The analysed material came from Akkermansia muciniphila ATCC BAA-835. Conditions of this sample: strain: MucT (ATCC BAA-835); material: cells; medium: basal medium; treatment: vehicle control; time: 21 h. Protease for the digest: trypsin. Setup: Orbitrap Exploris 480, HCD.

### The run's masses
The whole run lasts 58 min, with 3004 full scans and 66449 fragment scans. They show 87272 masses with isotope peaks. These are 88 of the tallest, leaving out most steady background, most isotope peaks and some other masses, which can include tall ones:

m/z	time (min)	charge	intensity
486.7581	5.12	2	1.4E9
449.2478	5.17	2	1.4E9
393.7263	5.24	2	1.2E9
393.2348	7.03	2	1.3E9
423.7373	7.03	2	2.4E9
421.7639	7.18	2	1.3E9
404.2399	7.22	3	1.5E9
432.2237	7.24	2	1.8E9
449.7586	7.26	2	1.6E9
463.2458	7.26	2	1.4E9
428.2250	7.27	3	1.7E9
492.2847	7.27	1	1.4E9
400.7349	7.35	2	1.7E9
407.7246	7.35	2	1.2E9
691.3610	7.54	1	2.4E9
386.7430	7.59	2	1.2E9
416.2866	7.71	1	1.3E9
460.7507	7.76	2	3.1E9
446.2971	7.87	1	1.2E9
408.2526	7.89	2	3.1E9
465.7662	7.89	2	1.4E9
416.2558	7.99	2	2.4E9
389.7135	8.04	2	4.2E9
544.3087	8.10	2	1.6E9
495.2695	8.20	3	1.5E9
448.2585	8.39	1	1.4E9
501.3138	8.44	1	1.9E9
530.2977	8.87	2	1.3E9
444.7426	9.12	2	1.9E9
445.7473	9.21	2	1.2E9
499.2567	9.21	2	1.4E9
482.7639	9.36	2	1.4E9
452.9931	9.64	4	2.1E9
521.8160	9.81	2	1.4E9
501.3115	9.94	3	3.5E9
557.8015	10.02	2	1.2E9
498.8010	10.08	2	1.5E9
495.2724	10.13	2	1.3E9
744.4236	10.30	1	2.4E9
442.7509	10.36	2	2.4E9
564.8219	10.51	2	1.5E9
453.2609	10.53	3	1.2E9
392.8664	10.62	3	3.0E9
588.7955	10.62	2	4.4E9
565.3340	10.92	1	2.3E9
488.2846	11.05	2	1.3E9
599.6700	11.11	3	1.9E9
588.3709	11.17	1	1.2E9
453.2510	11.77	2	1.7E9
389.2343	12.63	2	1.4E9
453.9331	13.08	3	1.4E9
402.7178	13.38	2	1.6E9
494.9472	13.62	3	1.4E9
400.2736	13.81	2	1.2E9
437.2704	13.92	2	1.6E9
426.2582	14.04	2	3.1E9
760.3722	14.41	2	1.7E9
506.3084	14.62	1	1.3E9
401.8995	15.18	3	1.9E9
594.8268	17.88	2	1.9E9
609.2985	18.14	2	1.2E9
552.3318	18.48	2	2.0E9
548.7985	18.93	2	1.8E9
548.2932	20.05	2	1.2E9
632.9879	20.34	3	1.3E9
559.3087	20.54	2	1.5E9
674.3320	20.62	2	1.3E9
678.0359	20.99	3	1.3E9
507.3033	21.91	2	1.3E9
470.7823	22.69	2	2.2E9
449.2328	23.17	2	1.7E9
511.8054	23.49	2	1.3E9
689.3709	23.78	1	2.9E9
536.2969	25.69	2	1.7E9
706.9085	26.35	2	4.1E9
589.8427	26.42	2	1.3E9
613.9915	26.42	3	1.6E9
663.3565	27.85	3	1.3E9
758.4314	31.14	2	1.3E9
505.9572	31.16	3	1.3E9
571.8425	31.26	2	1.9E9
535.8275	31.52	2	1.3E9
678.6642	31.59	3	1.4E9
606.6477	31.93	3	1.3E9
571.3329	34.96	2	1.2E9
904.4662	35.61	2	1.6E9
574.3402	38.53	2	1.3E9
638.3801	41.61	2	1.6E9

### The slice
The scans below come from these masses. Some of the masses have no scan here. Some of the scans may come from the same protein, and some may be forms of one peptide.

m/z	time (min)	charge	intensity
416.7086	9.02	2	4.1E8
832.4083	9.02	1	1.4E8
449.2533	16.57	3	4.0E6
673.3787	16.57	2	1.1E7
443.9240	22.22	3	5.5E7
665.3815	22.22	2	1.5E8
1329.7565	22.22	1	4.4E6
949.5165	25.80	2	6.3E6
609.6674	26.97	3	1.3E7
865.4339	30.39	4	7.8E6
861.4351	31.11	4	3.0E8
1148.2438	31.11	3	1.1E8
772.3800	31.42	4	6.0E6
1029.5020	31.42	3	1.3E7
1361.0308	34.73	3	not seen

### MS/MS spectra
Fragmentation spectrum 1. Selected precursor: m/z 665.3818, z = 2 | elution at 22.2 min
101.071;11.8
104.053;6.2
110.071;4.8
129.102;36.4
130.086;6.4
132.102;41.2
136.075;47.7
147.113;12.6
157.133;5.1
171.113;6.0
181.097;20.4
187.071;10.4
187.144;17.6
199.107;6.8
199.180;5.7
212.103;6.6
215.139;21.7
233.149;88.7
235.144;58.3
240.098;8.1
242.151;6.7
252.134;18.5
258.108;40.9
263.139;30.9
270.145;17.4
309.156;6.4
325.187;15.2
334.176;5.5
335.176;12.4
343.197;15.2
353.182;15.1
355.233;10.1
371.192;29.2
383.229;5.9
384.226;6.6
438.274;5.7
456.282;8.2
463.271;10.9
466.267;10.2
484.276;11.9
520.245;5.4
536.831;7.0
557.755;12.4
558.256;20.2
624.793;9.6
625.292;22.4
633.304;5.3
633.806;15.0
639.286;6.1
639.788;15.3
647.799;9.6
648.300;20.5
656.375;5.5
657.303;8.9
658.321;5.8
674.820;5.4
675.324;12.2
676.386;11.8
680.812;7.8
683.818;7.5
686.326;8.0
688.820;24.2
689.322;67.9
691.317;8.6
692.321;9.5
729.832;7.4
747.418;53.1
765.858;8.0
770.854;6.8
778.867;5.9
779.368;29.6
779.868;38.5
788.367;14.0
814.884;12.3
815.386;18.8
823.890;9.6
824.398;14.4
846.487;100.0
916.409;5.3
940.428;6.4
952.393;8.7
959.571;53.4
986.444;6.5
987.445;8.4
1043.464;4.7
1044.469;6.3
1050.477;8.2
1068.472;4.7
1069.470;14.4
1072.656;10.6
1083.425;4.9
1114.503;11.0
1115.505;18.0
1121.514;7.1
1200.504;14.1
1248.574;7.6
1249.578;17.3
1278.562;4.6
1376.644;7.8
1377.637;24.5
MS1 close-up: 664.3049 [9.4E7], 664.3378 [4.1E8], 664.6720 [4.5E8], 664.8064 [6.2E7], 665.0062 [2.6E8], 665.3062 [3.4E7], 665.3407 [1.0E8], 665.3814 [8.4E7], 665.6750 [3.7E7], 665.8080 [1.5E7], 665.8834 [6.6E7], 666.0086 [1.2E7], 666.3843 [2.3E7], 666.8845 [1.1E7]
Labelled peaks:
y1: 147.11
y3: 335.18
y4: 463.27
y6: 676.39
y7: 747.42
y8: 846.49
y9: 959.57
y10: 1072.66
y10 2+: 536.83
b2: 187.07
b3: 258.11
b4: 371.19
b5: 484.28
y1-H2O: 129.10
y1-NH3: 130.09
b3-H2O: 240.10
b4-H2O: 353.18
b5-H2O: 466.27
a4: 343.20
a5: 456.28
prec-H2O 2+: 656.38
GAL internal: 242.15
GALI internal: 355.23
VANV internal: 384.23
imm M: 104.05
Candidates: {"EGALIVANVKGMK": "99%"}
Protein: Chaperonin GroEL (groEL, B2UKV8)

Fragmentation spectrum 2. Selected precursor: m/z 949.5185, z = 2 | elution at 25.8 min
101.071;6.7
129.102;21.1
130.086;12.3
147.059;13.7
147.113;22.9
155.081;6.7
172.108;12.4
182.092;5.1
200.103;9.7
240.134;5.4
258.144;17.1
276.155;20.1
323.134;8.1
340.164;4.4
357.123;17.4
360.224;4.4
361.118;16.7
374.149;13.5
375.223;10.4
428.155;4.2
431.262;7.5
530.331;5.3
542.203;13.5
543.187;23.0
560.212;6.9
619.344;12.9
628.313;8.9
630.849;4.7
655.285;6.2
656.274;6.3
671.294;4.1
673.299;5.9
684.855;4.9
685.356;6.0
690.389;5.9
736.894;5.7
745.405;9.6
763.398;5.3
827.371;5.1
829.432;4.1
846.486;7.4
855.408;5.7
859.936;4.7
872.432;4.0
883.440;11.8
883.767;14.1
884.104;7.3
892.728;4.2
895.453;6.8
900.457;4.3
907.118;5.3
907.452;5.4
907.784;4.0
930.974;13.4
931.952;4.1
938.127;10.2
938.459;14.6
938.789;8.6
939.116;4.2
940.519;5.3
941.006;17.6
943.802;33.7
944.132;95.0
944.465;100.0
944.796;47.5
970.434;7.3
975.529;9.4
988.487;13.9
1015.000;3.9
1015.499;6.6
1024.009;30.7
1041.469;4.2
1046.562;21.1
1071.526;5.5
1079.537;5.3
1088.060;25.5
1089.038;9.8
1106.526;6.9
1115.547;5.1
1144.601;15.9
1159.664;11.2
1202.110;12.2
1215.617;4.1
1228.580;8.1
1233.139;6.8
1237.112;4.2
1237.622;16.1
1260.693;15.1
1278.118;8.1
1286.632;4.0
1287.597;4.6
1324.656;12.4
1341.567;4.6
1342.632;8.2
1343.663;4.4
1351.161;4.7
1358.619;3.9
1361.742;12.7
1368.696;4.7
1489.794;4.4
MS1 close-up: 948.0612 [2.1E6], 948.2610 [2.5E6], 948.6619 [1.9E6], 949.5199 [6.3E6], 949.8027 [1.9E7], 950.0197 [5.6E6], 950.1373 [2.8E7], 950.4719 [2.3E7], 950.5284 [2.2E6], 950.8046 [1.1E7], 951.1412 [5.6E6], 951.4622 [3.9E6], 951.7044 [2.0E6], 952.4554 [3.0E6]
Labelled peaks:
y1: 147.11
y3: 360.22
y4: 431.26
y5: 530.33
b12 2+: 628.31
b13: 1368.70
b13 2+: 684.86
y1-H2O: 129.10
y1-NH3: 130.09
b6-NH3: 655.29
a1: 101.07
prec-H2O 2+: 940.52
prec-NH3 2+: 941.01
b13 2+ isotope: 685.36
Candidates: {"QLAC[Propionamide]NAGREGALIVANVK": "30%"}
Protein: Chaperonin GroEL (groEL, B2UKV8), if the peptide is right

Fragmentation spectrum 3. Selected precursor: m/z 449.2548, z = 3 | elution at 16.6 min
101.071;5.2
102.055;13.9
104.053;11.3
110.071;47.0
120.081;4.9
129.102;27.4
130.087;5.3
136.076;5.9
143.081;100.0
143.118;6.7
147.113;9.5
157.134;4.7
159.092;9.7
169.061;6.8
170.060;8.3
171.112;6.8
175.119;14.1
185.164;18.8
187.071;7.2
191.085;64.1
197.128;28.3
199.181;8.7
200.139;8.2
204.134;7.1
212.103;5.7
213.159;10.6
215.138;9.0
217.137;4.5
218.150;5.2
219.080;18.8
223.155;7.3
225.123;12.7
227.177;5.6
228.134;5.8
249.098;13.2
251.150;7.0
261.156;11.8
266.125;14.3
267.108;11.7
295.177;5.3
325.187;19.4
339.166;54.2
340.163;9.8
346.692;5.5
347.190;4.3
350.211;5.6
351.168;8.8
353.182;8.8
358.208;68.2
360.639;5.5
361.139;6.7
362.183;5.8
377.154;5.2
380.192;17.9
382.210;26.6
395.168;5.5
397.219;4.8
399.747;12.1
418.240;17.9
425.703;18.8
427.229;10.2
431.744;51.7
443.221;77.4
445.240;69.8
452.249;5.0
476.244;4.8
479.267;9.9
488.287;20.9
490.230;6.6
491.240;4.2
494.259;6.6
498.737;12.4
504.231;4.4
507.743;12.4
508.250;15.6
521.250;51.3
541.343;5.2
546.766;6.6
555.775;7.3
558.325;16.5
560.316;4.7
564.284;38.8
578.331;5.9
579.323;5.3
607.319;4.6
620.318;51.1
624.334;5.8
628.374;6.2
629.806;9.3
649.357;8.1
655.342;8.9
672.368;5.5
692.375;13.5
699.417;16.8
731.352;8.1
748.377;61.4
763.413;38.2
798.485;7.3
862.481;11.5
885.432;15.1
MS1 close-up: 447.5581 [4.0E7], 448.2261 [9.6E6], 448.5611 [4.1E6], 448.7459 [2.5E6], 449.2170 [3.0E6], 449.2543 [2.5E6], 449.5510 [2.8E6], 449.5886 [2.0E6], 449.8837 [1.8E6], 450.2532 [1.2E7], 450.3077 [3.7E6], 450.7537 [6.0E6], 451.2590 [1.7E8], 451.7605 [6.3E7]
Compared with scan 1, the neutral mass is about 15.99 Da heavier. Recurring here: that scan's b2 and y1. Moved by the same mass: scan 1's y3 to 351.17, y4 to 479.27, y6 to 692.38, y7 to 763.41, y8 to 862.48.
Labelled peaks:
y1: 147.11
y3: 351.17
y4: 479.27
y5: 578.33
y6: 692.38
y6 2+: 346.69
y7: 763.41
y7 2+: 382.21
y8: 862.48
y8 2+: 431.74
y9 2+: 488.29
b2: 187.07
y1-H2O: 129.10
y1-NH3: 130.09
y6-CH4SO: 628.37
y7-CH4SO: 699.42
y7-CH4SO 2+: 350.21
y8-CH4SO: 798.49
y8-CH4SO 2+: 399.75
b2-H2O: 169.06
b4-H2O: 353.18
a1: 102.06
imm M: 104.05
Candidates: {"EGALIVANVKGM[Oxidation]K": "99%"}
Protein: Chaperonin GroEL (groEL, B2UKV8)
Probable co-eluting peptide: SMLEHQVCGSVR/3 at m/z 449.21, with y1 175.12, b2 219.08, y4 418.24, y5 521.25, y6 620.32, y7 748.38, y8 885.43

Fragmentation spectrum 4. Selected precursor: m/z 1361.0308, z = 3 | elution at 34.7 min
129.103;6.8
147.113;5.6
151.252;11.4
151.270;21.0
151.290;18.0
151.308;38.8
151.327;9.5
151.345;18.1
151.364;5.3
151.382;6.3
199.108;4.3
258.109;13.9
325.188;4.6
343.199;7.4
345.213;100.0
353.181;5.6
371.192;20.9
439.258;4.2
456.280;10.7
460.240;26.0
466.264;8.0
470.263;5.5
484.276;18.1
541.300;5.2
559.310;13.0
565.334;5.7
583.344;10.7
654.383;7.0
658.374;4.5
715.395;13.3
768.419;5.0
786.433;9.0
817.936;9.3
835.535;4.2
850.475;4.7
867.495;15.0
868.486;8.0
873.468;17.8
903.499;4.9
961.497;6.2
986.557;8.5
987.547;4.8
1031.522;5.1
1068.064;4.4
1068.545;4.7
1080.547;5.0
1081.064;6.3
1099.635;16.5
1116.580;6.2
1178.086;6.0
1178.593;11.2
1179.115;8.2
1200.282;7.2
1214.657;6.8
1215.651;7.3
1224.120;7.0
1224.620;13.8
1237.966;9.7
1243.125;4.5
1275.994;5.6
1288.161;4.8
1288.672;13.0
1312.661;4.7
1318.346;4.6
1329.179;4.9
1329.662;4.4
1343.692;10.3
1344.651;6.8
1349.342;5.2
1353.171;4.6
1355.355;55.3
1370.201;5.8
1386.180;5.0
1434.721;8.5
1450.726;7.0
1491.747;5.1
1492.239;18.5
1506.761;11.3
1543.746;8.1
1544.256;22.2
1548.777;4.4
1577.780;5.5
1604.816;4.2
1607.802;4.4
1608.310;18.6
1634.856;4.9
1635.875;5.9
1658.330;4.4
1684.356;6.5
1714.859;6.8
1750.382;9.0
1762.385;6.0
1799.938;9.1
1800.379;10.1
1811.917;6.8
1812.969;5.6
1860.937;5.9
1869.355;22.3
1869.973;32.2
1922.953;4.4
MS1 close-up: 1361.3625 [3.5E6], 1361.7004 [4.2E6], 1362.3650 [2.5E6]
Compared with scan 1, this peptide measures about 2751.32 Da heavier. Shared peaks include scan 1's b3, b4, b5 and y1.
Labelled peaks:
y1: 147.11
y3: 345.21
y4: 460.24
y5: 559.31
y6: 658.37
y7: 715.40
y8: 786.43
y9: 873.47
y10: 986.56
y11: 1099.64
y12: 1214.66
y13: 1343.69
y14: 1506.76
y15: 1634.86
y15 2+: 817.94
y18 2+: 961.50
y20 2+: 1068.06
y22 2+: 1178.09
y29 2+: 1543.75
y30 2+: 1607.80
b3: 258.11
b4: 371.19
b5: 484.28
b6: 583.34
b7: 654.38
b8: 768.42
b9: 867.50
b21 2+: 1080.55
b24 2+: 1224.12
b25 2+: 1288.16
b28 2+: 1491.75
b30 2+: 1604.82
y1-H2O: 129.10
y5-H2O: 541.30
b4-H2O: 353.18
b5-H2O: 466.26
b6-H2O: 565.33
b9-NH3: 850.48
a4: 343.20
a5: 456.28
prec-NH3 3+: 1355.36
PT internal: 199.11
y22 2+ isotope: 1178.59
y12 isotope: 1215.65
b24 2+ isotope: 1224.62
b25 2+ isotope: 1288.67
y29 2+ isotope: 1544.26
Candidates: {"EGALIVANVKGMKNTAEGYNVATDKYEDLLSAGVVDPTK": "99%"}
Protein: Chaperonin GroEL (groEL, B2UKV8)

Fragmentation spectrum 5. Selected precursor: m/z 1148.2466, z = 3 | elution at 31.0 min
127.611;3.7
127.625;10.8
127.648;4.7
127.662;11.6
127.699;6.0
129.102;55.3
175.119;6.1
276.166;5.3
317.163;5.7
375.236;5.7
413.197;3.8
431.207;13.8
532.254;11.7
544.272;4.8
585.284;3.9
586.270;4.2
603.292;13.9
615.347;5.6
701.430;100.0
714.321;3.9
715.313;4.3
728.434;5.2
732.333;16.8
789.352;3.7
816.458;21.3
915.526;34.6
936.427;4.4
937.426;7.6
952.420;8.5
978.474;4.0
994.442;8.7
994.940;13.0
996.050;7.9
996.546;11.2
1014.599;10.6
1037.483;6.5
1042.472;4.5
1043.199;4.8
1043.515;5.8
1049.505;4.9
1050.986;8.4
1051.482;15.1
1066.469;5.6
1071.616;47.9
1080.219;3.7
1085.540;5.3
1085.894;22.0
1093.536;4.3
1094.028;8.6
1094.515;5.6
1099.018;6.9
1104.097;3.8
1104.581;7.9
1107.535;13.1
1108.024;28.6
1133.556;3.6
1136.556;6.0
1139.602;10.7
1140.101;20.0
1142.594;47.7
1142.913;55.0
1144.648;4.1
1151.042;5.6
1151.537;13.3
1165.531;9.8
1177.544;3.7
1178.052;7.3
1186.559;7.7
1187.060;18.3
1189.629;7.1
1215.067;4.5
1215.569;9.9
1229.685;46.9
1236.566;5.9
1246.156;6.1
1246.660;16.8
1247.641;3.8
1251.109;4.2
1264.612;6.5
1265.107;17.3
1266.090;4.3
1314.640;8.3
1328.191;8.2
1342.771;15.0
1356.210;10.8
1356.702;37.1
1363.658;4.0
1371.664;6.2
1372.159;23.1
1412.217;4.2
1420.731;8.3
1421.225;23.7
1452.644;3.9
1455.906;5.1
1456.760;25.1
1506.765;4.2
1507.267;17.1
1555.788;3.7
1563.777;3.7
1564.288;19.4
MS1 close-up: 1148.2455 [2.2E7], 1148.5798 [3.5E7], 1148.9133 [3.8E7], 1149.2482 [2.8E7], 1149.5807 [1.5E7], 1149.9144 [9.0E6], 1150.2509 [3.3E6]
Labelled peaks:
y1: 175.12
y2: 276.17
y3: 375.24
y6: 701.43
y7: 816.46
y8: 915.53
y9: 1014.60
y10: 1071.62
y12: 1229.69
y12 2+: 615.35
y13: 1342.77
y14 2+: 728.43
y18 2+: 996.05
y20 2+: 1104.10
y21 2+: 1139.60
y23 2+: 1246.16
y25 2+: 1356.21
y26 2+: 1420.73
y28 2+: 1506.77
y29 2+: 1563.78
b3: 317.16
b4: 431.21
b5: 532.25
b6: 603.29
b7: 732.33
b8: 789.35
b9: 952.42
b10: 1066.47
b11: 1165.53
b12: 1236.57
b14: 1452.64
b18 2+: 994.44
b19 2+: 1050.99
b20 2+: 1107.54
b21 2+: 1151.04
b22 2+: 1186.56
b23 2+: 1215.07
b24 2+: 1264.61
b26 2+: 1371.66
y26-NH3 2+: 1412.22
b4-H2O: 413.20
b6-H2O: 585.28
b6-NH3: 586.27
b7-H2O: 714.32
b7-NH3: 715.31
b19-NH3 2+: 1042.47
b20-NH3 2+: 1099.02
b22-H2O 2+: 1177.54
b22-NH3 2+: 1178.05
b18 2+ isotope: 994.94
y18 2+ isotope: 996.55
b19 2+ isotope: 1051.48
y21 2+ isotope: 1140.10
b21 2+ isotope: 1151.54
b22 2+ isotope: 1187.06
b23 2+ isotope: 1215.57
y23 2+ isotope: 1246.66
b24 2+ isotope: 1265.11
y26 2+ isotope: 1421.23
Candidates: {"GMKNTAEGYNVATDKYEDLLSAGVVDPTKVTR": "99%"}
Protein: Chaperonin GroEL (groEL, B2UKV8)

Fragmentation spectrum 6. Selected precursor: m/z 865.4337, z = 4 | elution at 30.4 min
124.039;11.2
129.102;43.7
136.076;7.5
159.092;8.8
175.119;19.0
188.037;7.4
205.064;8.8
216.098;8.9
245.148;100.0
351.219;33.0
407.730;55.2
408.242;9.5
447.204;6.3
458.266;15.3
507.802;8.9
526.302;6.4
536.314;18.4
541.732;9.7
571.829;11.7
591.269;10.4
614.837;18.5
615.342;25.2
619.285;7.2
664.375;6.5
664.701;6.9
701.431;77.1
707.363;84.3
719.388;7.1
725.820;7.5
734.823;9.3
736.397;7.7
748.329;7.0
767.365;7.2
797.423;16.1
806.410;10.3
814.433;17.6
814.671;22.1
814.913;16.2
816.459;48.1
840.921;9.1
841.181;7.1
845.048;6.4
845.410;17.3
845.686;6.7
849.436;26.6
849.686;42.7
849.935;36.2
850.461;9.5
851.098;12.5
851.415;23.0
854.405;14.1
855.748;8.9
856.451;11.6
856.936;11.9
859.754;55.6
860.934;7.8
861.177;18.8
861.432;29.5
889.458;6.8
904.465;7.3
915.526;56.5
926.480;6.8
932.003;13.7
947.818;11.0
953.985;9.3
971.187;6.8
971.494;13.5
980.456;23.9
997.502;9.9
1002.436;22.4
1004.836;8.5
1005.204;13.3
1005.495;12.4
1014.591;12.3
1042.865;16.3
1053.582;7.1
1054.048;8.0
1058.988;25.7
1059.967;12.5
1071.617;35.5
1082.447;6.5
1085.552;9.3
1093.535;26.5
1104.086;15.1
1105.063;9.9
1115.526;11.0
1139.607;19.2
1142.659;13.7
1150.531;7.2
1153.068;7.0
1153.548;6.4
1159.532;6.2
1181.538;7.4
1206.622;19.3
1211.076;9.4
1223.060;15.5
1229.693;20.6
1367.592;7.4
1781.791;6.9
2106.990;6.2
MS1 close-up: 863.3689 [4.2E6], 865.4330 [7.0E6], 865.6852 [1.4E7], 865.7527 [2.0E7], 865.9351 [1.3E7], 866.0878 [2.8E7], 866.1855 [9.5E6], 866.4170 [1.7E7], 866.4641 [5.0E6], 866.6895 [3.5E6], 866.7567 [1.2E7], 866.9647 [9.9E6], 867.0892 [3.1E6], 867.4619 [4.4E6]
Relative to scan 5, this peptide measures about 15.99 Da heavier. Shared peaks include scan 5's y7, y8, y9, y10, y12, y12 2+, y20 2+ and y21 2+. Moved by the same mass: that scan's b4 to 447.20, b6 to 619.29, b7 to 748.33, b10 to 1082.45, b11 to 1181.54.
Labelled peaks:
y1: 175.12
y6: 701.43
y6 2+: 351.22
y7: 816.46
y8: 915.53
y8 2+: 458.27
y9: 1014.59
y9 2+: 507.80
y10: 1071.62
y10 2+: 536.31
y11: 1142.66
y11 2+: 571.83
y12: 1229.69
y12 2+: 615.34
y16 2+: 850.46
y17 2+: 932.00
y18 3+: 664.38
y20 2+: 1104.09
y20 3+: 736.40
y21 2+: 1139.61
y25 3+: 904.47
y28 3+: 1004.84
y29 3+: 1042.87
y30 3+: 1085.55
b2: 205.06
b4: 447.20
b6: 619.29
b7: 748.33
b10: 1082.45
b10 2+: 541.73
b11: 1181.54
b11 2+: 591.27
b14 2+: 734.82
b18 2+: 1002.44
b19 2+: 1058.99
b20 2+: 1115.53
b23 2+: 1223.06
b14-H2O 2+: 725.82
b21-NH3 2+: 1150.53
prec-CH4SO 4+: 849.44
prec-H2O 4+: 860.93
prec-NH3 4+: 861.18
NT internal: 216.10
imm Y: 136.08
prec-CH4SO 4+ isotope: 849.69
prec-CH4SO 4+ 2nd isotope: 849.94
prec-NH3 4+ isotope: 861.43
Candidates: {"GM[Oxidation]KNTAEGYNVATDKYEDLLSAGVVDPTKVTR": "99%"}
Protein: Chaperonin GroEL (groEL, B2UKV8)

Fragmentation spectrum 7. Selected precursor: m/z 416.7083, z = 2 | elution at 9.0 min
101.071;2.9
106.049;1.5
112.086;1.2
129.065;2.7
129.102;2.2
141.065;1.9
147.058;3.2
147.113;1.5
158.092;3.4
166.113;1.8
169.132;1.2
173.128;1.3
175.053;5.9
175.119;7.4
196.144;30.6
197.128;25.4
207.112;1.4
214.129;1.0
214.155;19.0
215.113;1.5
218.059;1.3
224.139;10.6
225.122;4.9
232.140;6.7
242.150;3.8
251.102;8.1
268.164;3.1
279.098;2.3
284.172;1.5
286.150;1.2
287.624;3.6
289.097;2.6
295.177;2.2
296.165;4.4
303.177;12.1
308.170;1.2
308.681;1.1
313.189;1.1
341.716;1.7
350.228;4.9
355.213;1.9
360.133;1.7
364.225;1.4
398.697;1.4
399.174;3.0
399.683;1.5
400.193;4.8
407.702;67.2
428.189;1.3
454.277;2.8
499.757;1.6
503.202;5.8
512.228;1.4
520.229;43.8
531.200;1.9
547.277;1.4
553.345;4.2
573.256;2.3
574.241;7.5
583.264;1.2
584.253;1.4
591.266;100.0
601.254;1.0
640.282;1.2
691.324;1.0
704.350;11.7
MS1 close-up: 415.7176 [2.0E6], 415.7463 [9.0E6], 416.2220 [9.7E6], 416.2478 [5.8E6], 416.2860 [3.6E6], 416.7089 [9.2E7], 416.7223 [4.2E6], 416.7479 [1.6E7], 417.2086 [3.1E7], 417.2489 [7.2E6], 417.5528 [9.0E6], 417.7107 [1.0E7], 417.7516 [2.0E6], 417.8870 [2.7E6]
Labelled peaks:
y1: 175.12
y2: 232.14
y3: 303.18
y5: 520.23
y6: 591.27
y7: 704.35
b2: 242.15
b3: 313.19
y1-NH3: 158.09
y2-H2O: 214.13
y2-NH3: 215.11
y3-NH3: 286.15
y4-NH3: 400.19
y5-NH3: 503.20
y6-NH3: 574.24
y6-NH3 2+: 287.62
b2-H2O: 224.14
b2-NH3: 225.12
b3-H2O: 295.18
b4-NH3: 399.17
b5-H2O: 512.23
b6-H2O: 583.26
b6-NH3: 584.25
b7-H2O: 640.28
a1: 101.07
a2: 214.16
prec-H2O 2+: 407.70
AG internal: 129.07
AC-CO internal: 147.06
AC internal: 175.05
CN internal: 218.06
ACN internal: 289.10
ACNA internal: 360.13
imm R-NH3: 112.09
Candidates: {"QLACNAGR": "99%"}
Protein: Chaperonin GroEL (groEL, B2UKV8)

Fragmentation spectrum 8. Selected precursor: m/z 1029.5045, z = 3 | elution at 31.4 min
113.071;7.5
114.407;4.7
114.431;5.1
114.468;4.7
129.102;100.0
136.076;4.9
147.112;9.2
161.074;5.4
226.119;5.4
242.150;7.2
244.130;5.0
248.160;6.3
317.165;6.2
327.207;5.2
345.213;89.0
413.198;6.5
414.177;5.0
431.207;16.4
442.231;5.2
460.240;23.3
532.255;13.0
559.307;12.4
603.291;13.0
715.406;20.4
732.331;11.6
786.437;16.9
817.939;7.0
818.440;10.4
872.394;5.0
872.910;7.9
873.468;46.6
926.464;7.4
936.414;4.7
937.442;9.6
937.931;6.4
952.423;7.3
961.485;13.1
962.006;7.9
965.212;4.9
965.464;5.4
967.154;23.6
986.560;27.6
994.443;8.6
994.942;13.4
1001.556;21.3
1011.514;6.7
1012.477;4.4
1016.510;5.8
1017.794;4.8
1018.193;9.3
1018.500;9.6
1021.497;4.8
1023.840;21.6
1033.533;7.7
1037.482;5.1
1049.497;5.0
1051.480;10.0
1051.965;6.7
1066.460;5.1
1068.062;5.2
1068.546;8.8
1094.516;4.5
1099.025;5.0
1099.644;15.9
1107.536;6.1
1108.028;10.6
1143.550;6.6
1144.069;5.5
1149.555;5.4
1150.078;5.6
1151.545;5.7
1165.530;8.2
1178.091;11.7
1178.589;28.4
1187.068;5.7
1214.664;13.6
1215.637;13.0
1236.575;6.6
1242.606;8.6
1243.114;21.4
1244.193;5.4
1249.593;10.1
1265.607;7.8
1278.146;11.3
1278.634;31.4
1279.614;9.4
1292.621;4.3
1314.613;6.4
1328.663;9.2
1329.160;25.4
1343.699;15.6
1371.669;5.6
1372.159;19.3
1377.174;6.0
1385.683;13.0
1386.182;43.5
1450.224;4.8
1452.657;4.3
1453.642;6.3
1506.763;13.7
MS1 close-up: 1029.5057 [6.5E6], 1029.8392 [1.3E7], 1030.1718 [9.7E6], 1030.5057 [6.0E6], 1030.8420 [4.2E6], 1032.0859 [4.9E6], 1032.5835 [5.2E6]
Compared with scan 5, this peptide measures about 356.23 Da lighter. Recurring here: that scan's b9, b10, b11, b12, b14, b18 2+, b20 2+ and b26 2+. Moved by the same mass: that scan's y6 to 345.21 (y3 here), y7 to 460.24 (y4 here), y8 to 559.31 (y5 here), y10 to 715.41 (y7 here), y12 to 873.47 (y9 here).
Labelled peaks:
y1: 147.11
y2: 248.16
y3: 345.21
y4: 460.24
y5: 559.31
y7: 715.41
y8: 786.44
y9: 873.47
y10: 986.56
y11: 1099.64
y12: 1214.66
y13: 1343.70
y14: 1506.76
y15 2+: 817.94
y18 2+: 961.49
y20 2+: 1068.06
y22 2+: 1178.09
y23 2+: 1242.61
y24 2+: 1278.15
y25 2+: 1328.66
y26 2+: 1385.68
b3: 317.17
b4: 431.21
b5: 532.26
b6: 603.29
b7: 732.33
b9: 952.42
b10: 1066.46
b11: 1165.53
b12: 1236.58
b14: 1452.66
b16 2+: 872.39
b18 2+: 994.44
b20 2+: 1107.54
b26 2+: 1371.67
y1-H2O: 129.10
y3-H2O: 327.21
y4-H2O: 442.23
y26-NH3 2+: 1377.17
b4-H2O: 413.20
b4-NH3: 414.18
b20-NH3 2+: 1099.03
a2: 161.07
prec-NH3 3+: 1023.84
DK internal: 244.13
imm Y: 136.08
y15 2+ isotope: 818.44
b18 2+ isotope: 994.94
b20 2+ isotope: 1108.03
y22 2+ isotope: 1178.59
y23 2+ isotope: 1243.11
y25 2+ isotope: 1329.16
Candidates: {"GMKNTAEGYNVATDKYEDLLSAGVVDPTK": "99%"}
Protein: Chaperonin GroEL (groEL, B2UKV8)

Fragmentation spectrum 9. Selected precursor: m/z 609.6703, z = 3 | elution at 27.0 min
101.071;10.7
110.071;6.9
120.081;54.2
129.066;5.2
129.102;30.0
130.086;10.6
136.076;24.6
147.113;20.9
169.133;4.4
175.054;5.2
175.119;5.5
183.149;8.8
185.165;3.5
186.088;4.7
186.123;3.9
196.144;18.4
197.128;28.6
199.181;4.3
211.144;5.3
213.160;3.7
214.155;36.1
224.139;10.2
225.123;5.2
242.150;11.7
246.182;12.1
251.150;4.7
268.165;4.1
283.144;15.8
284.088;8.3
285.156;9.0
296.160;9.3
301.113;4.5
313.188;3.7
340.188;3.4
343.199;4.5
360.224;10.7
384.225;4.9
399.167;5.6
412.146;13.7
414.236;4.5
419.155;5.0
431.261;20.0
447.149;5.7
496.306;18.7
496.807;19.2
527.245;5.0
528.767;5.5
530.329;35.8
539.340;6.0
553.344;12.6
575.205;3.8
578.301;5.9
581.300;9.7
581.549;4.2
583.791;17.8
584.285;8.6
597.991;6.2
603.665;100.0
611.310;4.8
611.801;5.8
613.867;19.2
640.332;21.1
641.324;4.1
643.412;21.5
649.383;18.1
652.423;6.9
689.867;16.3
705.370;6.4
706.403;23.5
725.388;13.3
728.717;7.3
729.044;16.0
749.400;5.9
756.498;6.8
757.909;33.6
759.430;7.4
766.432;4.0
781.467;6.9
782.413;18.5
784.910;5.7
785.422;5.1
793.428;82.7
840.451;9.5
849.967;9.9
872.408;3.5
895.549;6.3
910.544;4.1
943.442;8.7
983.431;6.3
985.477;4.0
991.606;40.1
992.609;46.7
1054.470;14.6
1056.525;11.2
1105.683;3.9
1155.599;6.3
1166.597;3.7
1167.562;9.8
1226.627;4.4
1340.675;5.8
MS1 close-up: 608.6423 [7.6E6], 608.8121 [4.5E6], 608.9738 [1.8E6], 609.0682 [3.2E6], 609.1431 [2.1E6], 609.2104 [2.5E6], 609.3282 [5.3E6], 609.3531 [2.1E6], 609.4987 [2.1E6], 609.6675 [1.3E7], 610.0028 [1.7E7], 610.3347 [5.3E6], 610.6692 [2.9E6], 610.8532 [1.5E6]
Labelled peaks:
y1: 147.11
y2: 246.18
y3: 360.22
y4: 431.26
y5: 530.33
y6: 643.41
y7: 756.50
y12 2+: 613.87
y13 2+: 649.38
y14 2+: 706.40
y15 2+: 757.91
y16 2+: 793.43
y17 2+: 849.97
b2: 242.15
b3: 313.19
b9: 943.44
y1-H2O: 129.10
y1-NH3: 130.09
y3-NH3: 343.20
y4-NH3: 414.24
y15-NH3 2+: 749.40
y16-NH3 2+: 784.91
b2-H2O: 224.14
b2-NH3: 225.12
b3-NH3: 296.16
b4-NH3: 399.17
b10-NH3: 983.43
b11-NH3: 1054.47
b11-H2O 2+: 527.25
b12-NH3: 1167.56
b12-H2O 2+: 583.79
b12-NH3 2+: 584.29
b13-H2O 2+: 640.33
b14-H2O 2+: 689.87
b15-H2O 2+: 725.39
b16-H2O 2+: 782.41
a1: 101.07
a2: 214.16
prec-H2O 3+: 603.67
AG internal: 129.07
AC internal: 175.05
IV-CO internal: 185.17
NA internal: 186.09
IV internal: 213.16
VAN internal: 285.16
VANV internal: 384.23
Candidates: {"QLACNAGREGALIVANVK": "99%"}
Protein: Chaperonin GroEL (groEL, B2UKV8)

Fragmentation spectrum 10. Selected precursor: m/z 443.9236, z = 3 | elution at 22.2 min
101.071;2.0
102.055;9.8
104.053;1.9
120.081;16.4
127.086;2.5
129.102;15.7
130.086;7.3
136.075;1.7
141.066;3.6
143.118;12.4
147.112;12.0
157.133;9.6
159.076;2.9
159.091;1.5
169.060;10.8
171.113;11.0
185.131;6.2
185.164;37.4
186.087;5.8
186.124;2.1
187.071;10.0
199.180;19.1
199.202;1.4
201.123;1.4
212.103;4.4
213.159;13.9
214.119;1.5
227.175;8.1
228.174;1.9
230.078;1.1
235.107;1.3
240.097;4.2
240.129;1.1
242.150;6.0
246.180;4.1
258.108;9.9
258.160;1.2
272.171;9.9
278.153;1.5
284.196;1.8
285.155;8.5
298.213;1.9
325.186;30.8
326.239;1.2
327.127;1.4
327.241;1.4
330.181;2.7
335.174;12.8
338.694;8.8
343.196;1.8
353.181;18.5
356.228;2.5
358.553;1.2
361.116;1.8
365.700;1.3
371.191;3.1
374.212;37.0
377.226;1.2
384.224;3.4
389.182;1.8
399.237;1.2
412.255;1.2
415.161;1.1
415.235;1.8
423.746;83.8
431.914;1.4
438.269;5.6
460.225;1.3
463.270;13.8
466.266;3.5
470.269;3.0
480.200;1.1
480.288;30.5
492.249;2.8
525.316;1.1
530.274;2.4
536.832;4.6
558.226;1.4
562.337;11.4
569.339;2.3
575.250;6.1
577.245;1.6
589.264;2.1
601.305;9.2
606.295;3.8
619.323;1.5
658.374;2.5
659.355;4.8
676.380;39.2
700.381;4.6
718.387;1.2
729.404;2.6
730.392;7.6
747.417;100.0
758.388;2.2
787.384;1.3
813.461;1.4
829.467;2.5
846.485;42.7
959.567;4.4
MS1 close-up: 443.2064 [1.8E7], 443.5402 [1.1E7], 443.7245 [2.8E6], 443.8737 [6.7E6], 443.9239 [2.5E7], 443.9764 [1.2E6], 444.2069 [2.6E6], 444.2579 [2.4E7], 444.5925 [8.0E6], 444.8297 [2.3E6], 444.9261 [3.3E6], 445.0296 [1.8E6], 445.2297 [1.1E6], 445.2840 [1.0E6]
The same neutral mass as scan 1, at another charge and at about the same time. Shared peaks include that scan's y1, y3, y4, y6, y7, y8, y9 and y10 2+.
Labelled peaks:
y1: 147.11
y2: 278.15
y3: 335.17
y4: 463.27
y5: 562.34
y6: 676.38
y6 2+: 338.69
y7: 747.42
y7 2+: 374.21
y8: 846.49
y8 2+: 423.75
y9: 959.57
y9 2+: 480.29
y10 2+: 536.83
b2: 187.07
b3: 258.11
b4: 371.19
y1-H2O: 129.10
y1-NH3: 130.09
y6-NH3: 659.36
y6-NH3 2+: 330.18
y7-NH3: 730.39
y7-NH3 2+: 365.70
y8-NH3 2+: 415.24
b2-H2O: 169.06
b3-H2O: 240.10
b4-H2O: 353.18
b5-H2O: 466.27
a1: 102.06
a2: 159.08
a4: 343.20
VA-CO internal: 143.12
VA internal: 171.11
IV-CO internal: 185.16
AN internal: 186.09
KG internal: 186.12
LI-CO internal: 199.18
IV internal: 213.16
NV internal: 214.12
LI internal: 227.18
GAL internal: 242.15
IVA internal: 284.20
VAN internal: 285.16
ALI internal: 298.21
VANV internal: 384.22
NVKG internal: 399.24
imm M: 104.05
Candidates: {"EGALIVANVKGMK": "99%"}
Protein: Chaperonin GroEL (groEL, B2UKV8)
Probable co-eluting peptide: KMEADFNDMVK/3 at m/z 443.21, with y2 246.18, b3 389.18, b4 460.23, y4 492.25, b5 575.25, y5 606.30

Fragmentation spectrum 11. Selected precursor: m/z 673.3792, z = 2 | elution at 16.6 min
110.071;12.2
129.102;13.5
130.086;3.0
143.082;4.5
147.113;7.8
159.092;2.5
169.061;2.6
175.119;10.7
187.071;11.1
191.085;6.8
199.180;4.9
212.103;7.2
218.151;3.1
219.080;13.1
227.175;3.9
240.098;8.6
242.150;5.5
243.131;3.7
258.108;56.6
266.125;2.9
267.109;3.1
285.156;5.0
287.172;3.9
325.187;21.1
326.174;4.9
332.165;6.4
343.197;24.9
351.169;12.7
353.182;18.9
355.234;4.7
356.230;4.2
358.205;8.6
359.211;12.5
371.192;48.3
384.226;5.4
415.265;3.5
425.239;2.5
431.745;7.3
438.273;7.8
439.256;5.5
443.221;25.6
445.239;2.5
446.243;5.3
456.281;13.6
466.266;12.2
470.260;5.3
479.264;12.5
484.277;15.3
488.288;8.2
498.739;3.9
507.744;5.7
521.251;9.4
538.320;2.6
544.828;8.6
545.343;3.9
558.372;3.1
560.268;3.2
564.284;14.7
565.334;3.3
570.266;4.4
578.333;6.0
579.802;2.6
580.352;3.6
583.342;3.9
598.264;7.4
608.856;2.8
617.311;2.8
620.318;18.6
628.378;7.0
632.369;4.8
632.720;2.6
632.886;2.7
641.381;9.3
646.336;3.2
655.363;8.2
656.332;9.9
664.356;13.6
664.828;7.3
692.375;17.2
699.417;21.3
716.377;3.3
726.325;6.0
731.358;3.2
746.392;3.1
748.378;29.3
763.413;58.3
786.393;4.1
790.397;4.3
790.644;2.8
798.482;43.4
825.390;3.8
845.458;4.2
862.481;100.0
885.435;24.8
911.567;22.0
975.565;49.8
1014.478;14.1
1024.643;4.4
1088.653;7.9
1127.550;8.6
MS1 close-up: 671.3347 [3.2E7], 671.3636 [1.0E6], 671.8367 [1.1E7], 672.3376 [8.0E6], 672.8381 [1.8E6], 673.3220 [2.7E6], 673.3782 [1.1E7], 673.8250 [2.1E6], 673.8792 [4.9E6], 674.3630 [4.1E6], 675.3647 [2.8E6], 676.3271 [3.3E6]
Same neutral mass as scan 3, at another charge and at about the same time. Recurring here: that scan's y3, y4, y5, y6, y7, y8, y8 2+ and y9 2+.
Labelled peaks:
y1: 147.11
y3: 351.17
y4: 479.26
y5: 578.33
y6: 692.38
y7: 763.41
y8: 862.48
y8 2+: 431.75
y9: 975.57
y9 2+: 488.29
y10: 1088.65
y10 2+: 544.83
y11 2+: 580.35
y12 2+: 608.86
b2: 187.07
b3: 258.11
b4: 371.19
b5: 484.28
b6: 583.34
y1-H2O: 129.10
y1-NH3: 130.09
y3-CH4SO: 287.17
y4-CH4SO: 415.27
y6-CH4SO: 628.38
y7-CH4SO: 699.42
y7-NH3: 746.39
y8-CH4SO: 798.48
y8-NH3: 845.46
y9-CH4SO: 911.57
b2-H2O: 169.06
b3-H2O: 240.10
b4-H2O: 353.18
b5-H2O: 466.27
b6-H2O: 565.33
a4: 343.20
a5: 456.28
prec-CH4SO 2+: 641.38
LI-CO internal: 199.18
LI internal: 227.18
GAL internal: 242.15
VAN internal: 285.16
GALI internal: 355.23
VANV internal: 384.23
Candidates: {"EGALIVANVKGM[Oxidation]K": "99%"}
Protein: Chaperonin GroEL (groEL, B2UKV8)
Probable co-eluting peptide: SMLEHQVCGSVR/2 at m/z 673.32, with y1 175.12, b2 219.08, b3 332.17, y5 521.25, b5 598.26, y6 620.32, b6 726.33, y7 748.38, b7 825.39, y8 885.44, y9 1014.48

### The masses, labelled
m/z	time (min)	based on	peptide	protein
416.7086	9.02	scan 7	QLACNAGR	groEL
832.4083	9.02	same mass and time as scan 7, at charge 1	QLACNAGR	groEL
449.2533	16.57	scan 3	EGALIVANVKGM[Oxidation]K	groEL
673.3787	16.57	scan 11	EGALIVANVKGM[Oxidation]K	groEL
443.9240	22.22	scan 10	EGALIVANVKGMK	groEL
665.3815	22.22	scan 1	EGALIVANVKGMK	groEL
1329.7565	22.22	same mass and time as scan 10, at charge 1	EGALIVANVKGMK	groEL
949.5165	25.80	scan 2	QLAC[Propionamide]NAGREGALIVANVK (only a guess)	groEL, if the peptide is right
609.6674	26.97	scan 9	QLACNAGREGALIVANVK	groEL
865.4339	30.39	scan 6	GM[Oxidation]KNTAEGYNVATDKYEDLLSAGVVDPTKVTR	groEL
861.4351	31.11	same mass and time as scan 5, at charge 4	GMKNTAEGYNVATDKYEDLLSAGVVDPTKVTR	groEL
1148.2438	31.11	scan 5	GMKNTAEGYNVATDKYEDLLSAGVVDPTKVTR	groEL
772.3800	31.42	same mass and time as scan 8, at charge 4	GMKNTAEGYNVATDKYEDLLSAGVVDPTK	groEL
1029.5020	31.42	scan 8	GMKNTAEGYNVATDKYEDLLSAGVVDPTK	groEL
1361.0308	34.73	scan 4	EGALIVANVKGMKNTAEGYNVATDKYEDLLSAGVVDPTK	groEL

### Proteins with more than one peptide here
- Scans 1, 3, 4, 5, 6, 7, 8, 9, 10 and 11: 6 peptides of Chaperonin GroEL (groEL, B2UKV8). These scans cover residues 451-500 of its 550 residues. Scan 2 may belong here too.